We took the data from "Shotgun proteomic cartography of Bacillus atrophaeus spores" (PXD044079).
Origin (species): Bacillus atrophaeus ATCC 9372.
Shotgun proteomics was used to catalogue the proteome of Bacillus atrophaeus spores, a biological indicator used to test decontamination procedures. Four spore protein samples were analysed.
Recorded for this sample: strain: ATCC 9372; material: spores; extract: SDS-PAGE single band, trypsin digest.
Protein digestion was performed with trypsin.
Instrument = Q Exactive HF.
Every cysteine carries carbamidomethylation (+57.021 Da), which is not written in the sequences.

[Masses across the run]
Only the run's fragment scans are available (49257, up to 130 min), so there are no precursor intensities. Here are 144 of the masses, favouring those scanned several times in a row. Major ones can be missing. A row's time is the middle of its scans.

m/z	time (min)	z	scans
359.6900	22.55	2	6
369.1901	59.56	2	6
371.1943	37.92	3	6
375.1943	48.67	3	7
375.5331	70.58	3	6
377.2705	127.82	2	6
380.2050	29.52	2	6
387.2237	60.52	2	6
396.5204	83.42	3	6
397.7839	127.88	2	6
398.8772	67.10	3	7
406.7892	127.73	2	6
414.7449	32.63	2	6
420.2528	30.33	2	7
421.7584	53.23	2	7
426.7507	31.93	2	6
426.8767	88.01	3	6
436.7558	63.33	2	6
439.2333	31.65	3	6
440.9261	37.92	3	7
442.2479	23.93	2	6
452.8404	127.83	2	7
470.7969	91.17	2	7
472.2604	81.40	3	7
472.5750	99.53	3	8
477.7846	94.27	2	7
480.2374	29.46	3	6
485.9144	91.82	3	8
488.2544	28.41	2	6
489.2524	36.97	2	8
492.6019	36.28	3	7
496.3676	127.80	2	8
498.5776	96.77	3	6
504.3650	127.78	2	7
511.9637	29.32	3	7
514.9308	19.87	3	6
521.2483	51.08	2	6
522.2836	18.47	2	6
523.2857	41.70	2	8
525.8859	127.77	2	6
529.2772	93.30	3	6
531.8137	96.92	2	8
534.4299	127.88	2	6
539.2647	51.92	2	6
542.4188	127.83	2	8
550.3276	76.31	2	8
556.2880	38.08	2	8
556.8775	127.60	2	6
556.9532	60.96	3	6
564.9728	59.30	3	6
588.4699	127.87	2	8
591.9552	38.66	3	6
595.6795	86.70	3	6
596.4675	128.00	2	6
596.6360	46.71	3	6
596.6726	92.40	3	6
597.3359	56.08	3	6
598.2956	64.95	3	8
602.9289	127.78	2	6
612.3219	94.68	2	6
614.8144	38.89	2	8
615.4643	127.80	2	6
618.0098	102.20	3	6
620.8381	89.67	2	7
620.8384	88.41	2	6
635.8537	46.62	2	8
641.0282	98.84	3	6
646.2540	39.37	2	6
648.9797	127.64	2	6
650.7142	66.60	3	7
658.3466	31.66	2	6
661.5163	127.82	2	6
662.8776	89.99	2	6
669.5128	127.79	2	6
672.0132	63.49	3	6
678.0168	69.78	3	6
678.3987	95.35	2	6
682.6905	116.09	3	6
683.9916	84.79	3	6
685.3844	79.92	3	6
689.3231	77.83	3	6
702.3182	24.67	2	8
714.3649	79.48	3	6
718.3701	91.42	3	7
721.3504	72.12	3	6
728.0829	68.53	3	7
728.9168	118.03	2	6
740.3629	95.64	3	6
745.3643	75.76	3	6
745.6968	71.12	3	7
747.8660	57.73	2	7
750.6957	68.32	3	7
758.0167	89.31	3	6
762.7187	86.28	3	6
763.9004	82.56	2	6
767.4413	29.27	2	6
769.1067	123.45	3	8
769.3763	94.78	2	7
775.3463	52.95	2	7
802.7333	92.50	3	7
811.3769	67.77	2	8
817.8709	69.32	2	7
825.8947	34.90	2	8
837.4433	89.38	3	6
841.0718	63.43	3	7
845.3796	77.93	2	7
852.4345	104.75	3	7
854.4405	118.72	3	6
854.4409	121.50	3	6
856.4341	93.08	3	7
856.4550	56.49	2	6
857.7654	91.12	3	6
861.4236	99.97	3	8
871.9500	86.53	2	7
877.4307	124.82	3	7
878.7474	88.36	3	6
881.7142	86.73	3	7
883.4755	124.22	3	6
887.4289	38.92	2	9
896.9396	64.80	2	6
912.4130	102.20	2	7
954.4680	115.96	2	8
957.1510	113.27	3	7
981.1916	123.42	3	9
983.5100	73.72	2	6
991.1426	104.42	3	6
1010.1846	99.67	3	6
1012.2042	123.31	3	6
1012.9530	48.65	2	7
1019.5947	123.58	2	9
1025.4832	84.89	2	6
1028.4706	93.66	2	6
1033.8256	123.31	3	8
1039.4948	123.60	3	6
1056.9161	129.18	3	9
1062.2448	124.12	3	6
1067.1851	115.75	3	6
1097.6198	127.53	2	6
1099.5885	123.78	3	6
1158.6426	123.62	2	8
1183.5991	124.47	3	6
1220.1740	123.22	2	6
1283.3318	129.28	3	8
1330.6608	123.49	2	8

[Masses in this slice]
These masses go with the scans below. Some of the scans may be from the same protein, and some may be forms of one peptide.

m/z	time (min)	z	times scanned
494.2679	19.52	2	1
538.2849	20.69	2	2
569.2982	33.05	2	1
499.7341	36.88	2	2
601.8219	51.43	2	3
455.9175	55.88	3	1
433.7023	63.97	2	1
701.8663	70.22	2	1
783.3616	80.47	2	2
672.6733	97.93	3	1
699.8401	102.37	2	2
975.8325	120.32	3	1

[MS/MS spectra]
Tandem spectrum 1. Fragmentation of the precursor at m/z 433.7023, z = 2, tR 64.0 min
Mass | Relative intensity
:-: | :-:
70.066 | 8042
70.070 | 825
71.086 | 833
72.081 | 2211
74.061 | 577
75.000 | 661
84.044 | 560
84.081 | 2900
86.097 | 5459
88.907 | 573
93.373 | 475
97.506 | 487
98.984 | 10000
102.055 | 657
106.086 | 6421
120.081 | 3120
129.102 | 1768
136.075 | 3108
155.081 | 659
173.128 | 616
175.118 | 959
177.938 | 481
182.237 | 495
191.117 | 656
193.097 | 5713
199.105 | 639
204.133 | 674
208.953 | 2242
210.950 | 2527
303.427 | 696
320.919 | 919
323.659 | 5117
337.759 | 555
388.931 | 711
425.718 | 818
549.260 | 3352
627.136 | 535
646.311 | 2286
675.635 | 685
Peak labels: y1 +R = 175.118; y4 +GWM = 549.260; y5 +P = 646.311; y5(2+) = 323.659; a2 = 193.097; P immonium = 70.066; Y immonium = 136.075
Potential peptides:
- GYPGWMR 95%

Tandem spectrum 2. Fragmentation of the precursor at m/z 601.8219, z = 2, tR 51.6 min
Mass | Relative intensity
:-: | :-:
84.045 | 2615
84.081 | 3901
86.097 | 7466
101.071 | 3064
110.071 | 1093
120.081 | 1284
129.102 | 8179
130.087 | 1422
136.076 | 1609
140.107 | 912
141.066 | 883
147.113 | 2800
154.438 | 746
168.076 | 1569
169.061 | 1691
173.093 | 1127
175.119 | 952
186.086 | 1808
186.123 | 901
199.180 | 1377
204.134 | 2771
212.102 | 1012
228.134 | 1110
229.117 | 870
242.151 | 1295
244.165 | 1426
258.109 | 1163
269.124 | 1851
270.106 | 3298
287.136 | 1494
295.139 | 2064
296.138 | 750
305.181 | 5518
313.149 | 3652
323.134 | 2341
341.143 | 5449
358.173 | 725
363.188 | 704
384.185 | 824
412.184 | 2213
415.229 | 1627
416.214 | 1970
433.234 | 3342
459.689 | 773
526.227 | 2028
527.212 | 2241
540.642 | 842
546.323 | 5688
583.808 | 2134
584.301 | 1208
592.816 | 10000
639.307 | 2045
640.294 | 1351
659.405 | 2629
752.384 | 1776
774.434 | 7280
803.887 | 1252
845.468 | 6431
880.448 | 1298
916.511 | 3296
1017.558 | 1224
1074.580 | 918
Peak labels: y1 +K = 147.113; y2 +G = 204.134; y3 +T = 305.181; y4 +Q = 433.234; y5 +I = 546.323; y6 +I = 659.405; y7 +D = 774.434; y8 +A = 845.468; y9 +A = 916.511; y10 +T = 1017.558; y11 +G = 1074.580; b2 +QG = 186.086; b3 +T = 287.136; b4 +A = 358.173; y1-18 = 129.102; y1-17 = 130.087; y2-18 = 186.123; y4-18 = 415.229; y4-17 = 416.214; b2-18 = 168.076; b2-17 = 169.061; b3-18 = 269.124; b3-17 = 270.106; b4-17 = 341.143; b5-17 = 412.184; b6-18 = 526.227; b6-17 = 527.212; b7-18 = 639.307; b7-17 = 640.294; b8-18 = 752.384; b9-18 = 880.448; a1 = 101.071; precursor-18(2+) = 592.816; int(TA) = 173.093; int(DI) = 229.117; int(IQ) = 242.151; int(AAD) = 258.109; Q-17 immonium = 84.045; K-17 immonium = 84.081; L/I immonium = 86.097
Potential peptides:
- QGTAADIIQTGK 99%

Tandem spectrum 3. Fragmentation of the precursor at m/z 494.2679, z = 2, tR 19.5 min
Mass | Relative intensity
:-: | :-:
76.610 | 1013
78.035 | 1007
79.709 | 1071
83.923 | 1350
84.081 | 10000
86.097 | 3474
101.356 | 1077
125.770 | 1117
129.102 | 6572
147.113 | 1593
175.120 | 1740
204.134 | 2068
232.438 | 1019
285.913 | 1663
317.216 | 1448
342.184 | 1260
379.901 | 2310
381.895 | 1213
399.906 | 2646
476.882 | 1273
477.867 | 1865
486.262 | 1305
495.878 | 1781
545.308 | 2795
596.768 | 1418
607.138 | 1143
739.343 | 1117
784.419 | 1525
Peak labels: y1 +K = 147.113; y2 +G = 204.134; y3 +L = 317.216; y5 +PM = 545.308; y1-18 = 129.102; K-17 immonium = 84.081; L/I immonium = 86.097
Potential peptides:
- KADQPMLGK 99%

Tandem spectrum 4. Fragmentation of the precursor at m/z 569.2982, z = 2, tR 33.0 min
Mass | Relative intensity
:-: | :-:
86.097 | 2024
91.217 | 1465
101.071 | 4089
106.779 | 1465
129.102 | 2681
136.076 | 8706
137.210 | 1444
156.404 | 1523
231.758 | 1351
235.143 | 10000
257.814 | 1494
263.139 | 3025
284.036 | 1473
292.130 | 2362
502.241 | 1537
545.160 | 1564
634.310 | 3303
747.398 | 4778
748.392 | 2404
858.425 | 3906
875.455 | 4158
Peak labels: y6 = 634.310; y7 +I = 747.398; y8 +Q = 875.455; b2 +VY = 263.139; y1-18 = 129.102; y8-17 = 858.425; a2 = 235.143; int(YQ) = 292.130; L/I immonium = 86.097; Q immonium = 101.071; Y immonium = 136.076
Potential peptides:
- VYQINSQTGK 90%

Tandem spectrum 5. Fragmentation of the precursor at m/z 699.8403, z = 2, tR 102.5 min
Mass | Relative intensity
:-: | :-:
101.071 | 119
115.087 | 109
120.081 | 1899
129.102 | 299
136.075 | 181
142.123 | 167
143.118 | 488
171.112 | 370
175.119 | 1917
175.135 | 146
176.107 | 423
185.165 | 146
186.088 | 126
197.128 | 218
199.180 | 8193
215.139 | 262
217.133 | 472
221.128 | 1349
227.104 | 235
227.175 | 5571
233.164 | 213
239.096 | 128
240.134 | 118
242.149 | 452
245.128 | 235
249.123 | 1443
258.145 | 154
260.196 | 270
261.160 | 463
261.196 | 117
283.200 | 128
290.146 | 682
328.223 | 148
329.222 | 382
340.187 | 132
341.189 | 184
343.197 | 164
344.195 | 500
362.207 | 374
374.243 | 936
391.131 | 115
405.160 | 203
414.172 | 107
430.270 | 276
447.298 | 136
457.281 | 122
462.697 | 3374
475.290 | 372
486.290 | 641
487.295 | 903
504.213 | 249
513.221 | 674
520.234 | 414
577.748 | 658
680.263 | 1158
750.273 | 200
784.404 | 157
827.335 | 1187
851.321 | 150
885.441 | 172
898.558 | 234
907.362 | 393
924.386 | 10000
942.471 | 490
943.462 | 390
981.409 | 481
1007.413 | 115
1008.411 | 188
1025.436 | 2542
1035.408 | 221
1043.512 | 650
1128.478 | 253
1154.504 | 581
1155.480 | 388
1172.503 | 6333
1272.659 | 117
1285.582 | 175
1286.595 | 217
Peak labels: y1 +R = 175.119; y2 +D = 290.146; y4 +TE = 520.234; y5 +C = 680.263; y6 +F = 827.335; y6(2+) = 414.172; y7 +P = 924.386; y7(2+) = 462.697; y8 +T = 1025.436; y8(2+) = 513.221; y9 +F = 1172.503; y10 +I = 1285.582; b2 +II = 227.175; b3 +F = 374.243; b4 +T = 475.290; y7-17 = 907.362; y8-17 = 1008.411; y8-18(2+) = 504.213; y9-17 = 1155.480; y9-18(2+) = 577.748; b4-18 = 457.281; a2 = 199.180; a4 = 447.298; int(PF-28) = 217.133; int(FT-28) = 221.128; int(IF-28) = 233.164; int(PF) = 245.128; int(FT) = 249.123; int(IF) = 261.160; int(IFT-18) = 344.195; int(IFT) = 362.207; int(PFC) = 405.160; int(PFCTED) = 750.273; F immonium = 120.081; y10 M+1 = 1286.595
Potential peptides:
- IIFTPFCTEDR 99%
Likely co-fragmented peptide: GAILTGTGEIYFR [z=2] - b3 = 242.149; y7 = 885.441; y8 = 942.471; y9 = 1043.512

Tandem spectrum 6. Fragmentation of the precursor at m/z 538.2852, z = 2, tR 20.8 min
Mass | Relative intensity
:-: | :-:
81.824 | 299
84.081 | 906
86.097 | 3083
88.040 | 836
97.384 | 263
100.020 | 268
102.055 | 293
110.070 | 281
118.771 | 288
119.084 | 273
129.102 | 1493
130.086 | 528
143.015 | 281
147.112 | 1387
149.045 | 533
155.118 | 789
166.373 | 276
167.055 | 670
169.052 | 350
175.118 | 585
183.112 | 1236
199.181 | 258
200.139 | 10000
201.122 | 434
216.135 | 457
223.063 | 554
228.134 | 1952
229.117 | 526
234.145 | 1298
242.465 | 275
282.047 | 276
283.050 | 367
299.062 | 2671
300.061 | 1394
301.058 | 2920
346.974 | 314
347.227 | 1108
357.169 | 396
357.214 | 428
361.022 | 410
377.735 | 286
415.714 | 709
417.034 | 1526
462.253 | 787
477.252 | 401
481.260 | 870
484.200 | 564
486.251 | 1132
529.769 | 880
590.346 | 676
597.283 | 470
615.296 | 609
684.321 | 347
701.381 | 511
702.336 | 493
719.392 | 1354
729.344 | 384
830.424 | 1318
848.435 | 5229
Peak labels: y1 +K = 147.112; y2 +S = 234.145; y3 +I = 347.227; y4 +D = 462.253; y5 +K = 590.346; y6 +E = 719.392; y7 +E = 848.435; y8(2+) +I = 481.260; b2 +NI = 228.134; b6 = 729.344; y1-18 = 129.102; y1-17 = 130.086; y2-18 = 216.135; y6-18 = 701.381; y7-18 = 830.424; y7-18(2+) = 415.714; b5-17 = 597.283; a2 = 200.139; precursor-17(2+) = 529.769; int(IS-18) = 183.112; int(IS) = 201.122; int(DI) = 229.117; int(KDI) = 357.214; int(EKDI) = 486.251; K-17 immonium = 84.081; L/I immonium = 86.097; D immonium = 88.040; E immonium = 102.055
Potential peptides:
- NIEEKDISK 99%

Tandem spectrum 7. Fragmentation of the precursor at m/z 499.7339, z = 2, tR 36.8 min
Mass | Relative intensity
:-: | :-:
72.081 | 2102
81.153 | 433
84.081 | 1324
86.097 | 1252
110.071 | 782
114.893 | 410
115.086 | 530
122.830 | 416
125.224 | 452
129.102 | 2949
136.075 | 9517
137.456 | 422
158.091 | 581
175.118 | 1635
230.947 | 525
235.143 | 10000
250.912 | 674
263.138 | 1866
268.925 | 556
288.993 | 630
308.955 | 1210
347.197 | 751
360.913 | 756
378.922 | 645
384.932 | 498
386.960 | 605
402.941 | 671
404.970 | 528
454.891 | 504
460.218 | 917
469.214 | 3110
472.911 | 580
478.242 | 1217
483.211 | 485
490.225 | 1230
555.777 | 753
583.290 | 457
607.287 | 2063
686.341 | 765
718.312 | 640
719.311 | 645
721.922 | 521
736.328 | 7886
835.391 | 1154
Peak labels: y1 +R = 175.118; y3 +TA = 347.197; y4 +M = 478.242; y5 +E = 607.287; y6 +E = 736.328; y7 +V = 835.391; b2 +YV = 263.138; y1-17 = 158.091; y6-18 = 718.312; y6-17 = 719.311; a2 = 235.143; V immonium = 72.081; Y immonium = 136.075
Potential peptides:
- YVEEMTAR 99%

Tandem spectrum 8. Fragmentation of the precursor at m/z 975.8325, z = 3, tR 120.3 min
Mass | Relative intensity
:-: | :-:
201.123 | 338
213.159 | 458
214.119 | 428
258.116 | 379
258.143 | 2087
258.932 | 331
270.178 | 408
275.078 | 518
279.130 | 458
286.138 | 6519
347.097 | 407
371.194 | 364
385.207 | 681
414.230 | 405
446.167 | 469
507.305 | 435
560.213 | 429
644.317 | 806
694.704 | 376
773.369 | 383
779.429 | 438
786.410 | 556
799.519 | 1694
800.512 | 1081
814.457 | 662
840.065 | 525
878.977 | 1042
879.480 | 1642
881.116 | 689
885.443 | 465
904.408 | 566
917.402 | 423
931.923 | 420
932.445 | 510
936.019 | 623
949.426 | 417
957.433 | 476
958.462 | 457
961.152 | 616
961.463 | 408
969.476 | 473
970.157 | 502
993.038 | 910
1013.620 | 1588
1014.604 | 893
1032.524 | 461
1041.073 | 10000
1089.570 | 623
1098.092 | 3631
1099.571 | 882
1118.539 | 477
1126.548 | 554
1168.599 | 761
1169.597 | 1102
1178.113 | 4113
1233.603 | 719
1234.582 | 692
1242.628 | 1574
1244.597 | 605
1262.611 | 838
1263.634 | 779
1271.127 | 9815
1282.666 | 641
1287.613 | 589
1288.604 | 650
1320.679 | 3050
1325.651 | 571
Peak labels: y6 = 799.519; y8 +VD = 1013.620; y8(2+) = 507.305; y14(2+) = 814.457; y15(2+) +E = 878.977; y18(2+) +PNI = 1041.073; y19(2+) +N = 1098.092; y20(2+) +C = 1178.113; y21(2+) +E = 1242.628; y22(2+) +G = 1271.127; y23(2+) +V = 1320.679; b3 +DGI = 286.138; b4 +V = 385.207; y19-17(2+) = 1089.570; y20-17(2+) = 1169.597; y22-17(2+) = 1262.611; a3 = 258.143; precursor-17(3+) = 970.157; int(IV) = 213.159; int(GIV) = 270.178; int(CN) = 275.078; int(VGEC) = 446.167; y15(2+) M+1 = 879.480
Potential peptides:
- DGIVGECNPNIEMVVIGDVDLEILRR 90%

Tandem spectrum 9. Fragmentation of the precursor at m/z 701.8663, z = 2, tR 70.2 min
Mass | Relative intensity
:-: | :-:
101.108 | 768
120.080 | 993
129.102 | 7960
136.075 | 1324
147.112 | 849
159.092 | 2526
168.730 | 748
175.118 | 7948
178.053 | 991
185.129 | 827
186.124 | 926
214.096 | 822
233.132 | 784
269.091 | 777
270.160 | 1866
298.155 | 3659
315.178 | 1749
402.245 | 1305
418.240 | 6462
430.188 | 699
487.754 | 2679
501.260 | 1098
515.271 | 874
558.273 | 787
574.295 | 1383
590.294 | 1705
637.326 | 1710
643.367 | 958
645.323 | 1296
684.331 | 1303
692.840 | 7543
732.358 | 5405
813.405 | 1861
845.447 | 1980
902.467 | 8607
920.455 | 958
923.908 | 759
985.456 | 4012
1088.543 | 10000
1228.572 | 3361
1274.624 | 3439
Peak labels: y1 +R = 175.118; y3 +QV = 402.245; y5 +GD = 574.295; y6 +A = 645.323; y7 +S = 732.358; y8 +I = 845.447; y9 +G = 902.467; y10 +W = 1088.543; y11 +W = 1274.624; b2 +KW = 315.178; b3 +W = 501.260; b4 +G = 558.273; b2-17 = 298.155; a1 = 101.108; int(WWG) = 430.188; W immonium = 159.092
Potential peptides:
- KWWGISAGDQVR 99%

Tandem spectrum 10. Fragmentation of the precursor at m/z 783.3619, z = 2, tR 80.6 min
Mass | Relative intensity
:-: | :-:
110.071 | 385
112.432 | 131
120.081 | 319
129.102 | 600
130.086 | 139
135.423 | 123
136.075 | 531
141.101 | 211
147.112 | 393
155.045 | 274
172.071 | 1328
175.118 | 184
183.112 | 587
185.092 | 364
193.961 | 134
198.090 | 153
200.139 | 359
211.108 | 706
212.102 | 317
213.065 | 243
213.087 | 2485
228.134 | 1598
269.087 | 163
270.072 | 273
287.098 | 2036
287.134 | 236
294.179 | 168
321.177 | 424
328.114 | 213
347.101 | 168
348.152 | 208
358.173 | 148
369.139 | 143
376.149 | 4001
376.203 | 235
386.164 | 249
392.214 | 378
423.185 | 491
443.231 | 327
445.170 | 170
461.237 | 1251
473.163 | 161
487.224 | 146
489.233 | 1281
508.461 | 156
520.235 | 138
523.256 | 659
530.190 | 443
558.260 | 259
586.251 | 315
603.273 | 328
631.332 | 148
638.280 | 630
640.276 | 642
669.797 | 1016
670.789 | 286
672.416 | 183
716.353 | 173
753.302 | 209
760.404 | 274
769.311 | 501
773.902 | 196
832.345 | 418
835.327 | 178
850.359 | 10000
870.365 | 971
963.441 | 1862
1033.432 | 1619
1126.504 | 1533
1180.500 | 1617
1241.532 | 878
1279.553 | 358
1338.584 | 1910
Peak labels: y1 +K = 147.112; y3 +SS = 321.177; y4 +A = 392.214; y5 +M = 523.256; y6 +D = 638.280; y7 +D = 753.302; y8 +P = 850.359; y9 +L = 963.441; y10 +Y = 1126.504; y11 +D = 1241.532; y12 +P = 1338.584; y12(2+) = 669.797; b2 +IN = 228.134; b5 +PDY = 603.273; b6 +L = 716.353; y1-18 = 129.102; y1-17 = 130.086; y8-18 = 832.345; b2-17 = 211.108; b4-17 = 423.185; b5-17 = 586.251; a2 = 200.139; int(PD-28) = 185.092; int(NP) = 212.102; int(PD) = 213.087; int(PDD) = 328.114; int(PDY) = 376.149; int(PDYL) = 489.233; int(PDDMA) = 530.190; Y immonium = 136.075
Potential peptides:
- INPDYLPDDMASSK 99%
Likely co-fragmented peptide: NGDVFYTEGCEFK [z=2] - b2 = 172.071; b3 = 287.098; y2 = 294.179; b4 = 386.164; y5 = 640.276; y7 = 870.365; y8 = 1033.432; y9 = 1180.500

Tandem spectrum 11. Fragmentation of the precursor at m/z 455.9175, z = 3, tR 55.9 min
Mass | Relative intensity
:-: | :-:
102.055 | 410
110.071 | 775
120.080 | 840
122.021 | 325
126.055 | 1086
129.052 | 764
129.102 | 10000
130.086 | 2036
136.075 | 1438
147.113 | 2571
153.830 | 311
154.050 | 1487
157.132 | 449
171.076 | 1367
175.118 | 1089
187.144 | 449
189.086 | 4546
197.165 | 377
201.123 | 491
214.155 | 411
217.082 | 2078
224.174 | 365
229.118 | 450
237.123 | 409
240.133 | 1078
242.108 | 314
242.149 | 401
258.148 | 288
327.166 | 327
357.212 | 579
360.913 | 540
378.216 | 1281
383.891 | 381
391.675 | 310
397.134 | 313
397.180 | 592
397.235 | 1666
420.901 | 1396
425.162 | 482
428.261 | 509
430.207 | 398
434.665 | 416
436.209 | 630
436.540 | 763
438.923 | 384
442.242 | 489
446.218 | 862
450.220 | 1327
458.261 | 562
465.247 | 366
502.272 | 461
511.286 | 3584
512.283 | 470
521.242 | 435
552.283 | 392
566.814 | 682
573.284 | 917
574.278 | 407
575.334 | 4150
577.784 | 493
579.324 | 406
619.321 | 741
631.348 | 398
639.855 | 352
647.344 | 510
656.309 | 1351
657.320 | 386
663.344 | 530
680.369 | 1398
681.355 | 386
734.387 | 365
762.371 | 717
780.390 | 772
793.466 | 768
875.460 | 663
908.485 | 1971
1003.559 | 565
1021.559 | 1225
Peak labels: y1 +K = 147.113; y4 +RFE = 579.324; y5 +T = 680.369; y6 +L = 793.466; y6(2+) = 397.235; y7 +D = 908.485; y8 +L = 1021.559; y8(2+) = 511.286; y9(2+) +K = 575.334; y9(3+) = 383.891; y10(2+) +E = 639.855; b2 +SE = 217.082; b4 +KL = 458.261; b5 +D = 573.284; y1-18 = 129.102; y1-17 = 130.086; y2-18 = 258.148; y5-17 = 663.344; y8-18 = 1003.559; y9-17(2+) = 566.814; y10-17(2+) = 631.348; b3-18 = 327.166; a2 = 189.086; int(LD-28) = 201.123; int(LD) = 229.118; int(KLD) = 357.212; E immonium = 102.055; F immonium = 120.080
Potential peptides:
- SEKLDLTRFEK 99%

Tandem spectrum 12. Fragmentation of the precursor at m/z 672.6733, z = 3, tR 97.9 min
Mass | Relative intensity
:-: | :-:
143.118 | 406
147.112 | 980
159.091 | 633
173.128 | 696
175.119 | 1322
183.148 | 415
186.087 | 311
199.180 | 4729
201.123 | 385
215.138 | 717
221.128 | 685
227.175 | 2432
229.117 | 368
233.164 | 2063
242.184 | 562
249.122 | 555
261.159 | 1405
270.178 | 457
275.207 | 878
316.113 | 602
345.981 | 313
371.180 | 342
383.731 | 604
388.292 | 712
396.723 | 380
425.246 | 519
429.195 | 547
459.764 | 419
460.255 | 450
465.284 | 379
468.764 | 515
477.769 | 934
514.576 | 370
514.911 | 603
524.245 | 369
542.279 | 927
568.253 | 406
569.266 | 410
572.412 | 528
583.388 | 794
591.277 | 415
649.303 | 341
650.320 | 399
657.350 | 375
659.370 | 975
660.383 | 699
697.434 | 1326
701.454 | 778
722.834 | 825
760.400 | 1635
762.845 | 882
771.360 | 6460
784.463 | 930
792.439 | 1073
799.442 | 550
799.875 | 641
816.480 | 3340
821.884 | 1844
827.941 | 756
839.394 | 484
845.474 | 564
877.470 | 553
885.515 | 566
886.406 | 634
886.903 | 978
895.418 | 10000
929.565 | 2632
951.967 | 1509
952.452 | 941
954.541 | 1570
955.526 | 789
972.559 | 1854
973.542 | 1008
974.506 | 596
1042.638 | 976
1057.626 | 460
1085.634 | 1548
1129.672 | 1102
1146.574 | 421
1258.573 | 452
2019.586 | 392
Compared with scan 5, this peptide measures about 617.33 Da heavier. Shared peaks include that scan's b2 and y1. Shifted by that mass, divided by the ion's charge: that scan's y6(2+) to 722.834 (y11(2+) here), y7(2+) to 771.360 (y12(2+) here), y8(2+) to 821.884 (y13(2+) here).
Peak labels: y1 +R = 175.119; y6 = 792.439; y6(2+) = 396.723; y10(2+) = 649.303; y11(2+) +F = 722.834; y12(2+) +P = 771.360; y13(2+) +T = 821.884; y14(2+) +F = 895.418; y15(2+) +I = 951.967; b2 +II = 227.175; y12-17(2+) = 762.845; y14-18(2+) = 886.406; y14-17(2+) = 886.903; a2 = 199.180
Potential peptides:
- IIFTPFCTEDRQGYLR 99%
Likely co-fragmented peptide: LRLTVNSTSLIDEALLKK [z=3] - y1 = 147.112; y2 = 275.207; y3 = 388.292; y5 = 572.412; b5 = 583.388; b6 = 697.434; y6 = 701.454; b7 = 784.463; y7 = 816.480; b8 = 885.515; y8 = 929.565; b10 = 1085.634

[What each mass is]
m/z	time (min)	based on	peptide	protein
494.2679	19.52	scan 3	KADQPMLGK	Cell wall endopeptidase (A0ABN3Z7I6)
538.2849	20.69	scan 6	NIEEKDISK	Amidohydrolase (A0ABN3Z6H7)
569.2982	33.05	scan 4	VYQINSQTGK	Uncharacterized protein (A0ABM5M3A1)
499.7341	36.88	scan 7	YVEEMTAR	Amidohydrolase (A0ABN3Z6H7)
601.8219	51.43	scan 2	QGTAADIIQTGK	Cell wall endopeptidase (A0ABN3Z7I6)
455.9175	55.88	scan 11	SEKLDLTRFEK	Amidohydrolase (A0ABN3Z6H7)
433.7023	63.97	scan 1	GYPGWMR	Cell wall endopeptidase (A0ABN3Z7I6)
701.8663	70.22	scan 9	KWWGISAGDQVR	Amidohydrolase (A0ABN3Z6H7)
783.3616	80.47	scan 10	INPDYLPDDMASSK	Amidohydrolase (A0ABN3Z6H7)
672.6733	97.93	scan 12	IIFTPFCTEDRQGYLR	Amidohydrolase (A0ABN3Z6H7)
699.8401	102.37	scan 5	IIFTPFCTEDR	Amidohydrolase (A0ABN3Z6H7)
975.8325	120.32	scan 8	DGIVGECNPNIEMVVIGDVDLEILRR	Amidohydrolase (A0ABN3Z6H7)

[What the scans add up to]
- Scans 1, 2 and 3: 3 peptides of Cell wall endopeptidase (BATR1942_04180, A0ABN3Z7I6). These scans cover residues 21-29, 89-95 and 170-181 of its 296 residues.
- Scans 5, 6, 7, 8, 9, 10, 11 and 12: 8 peptides of Amidohydrolase (BATR1942_02220, A0ABN3Z6H7). These scans cover residues 2-12, 18-26, 153-160, 189-202, 353-364, 397-412 and 463-488 of its 512 residues.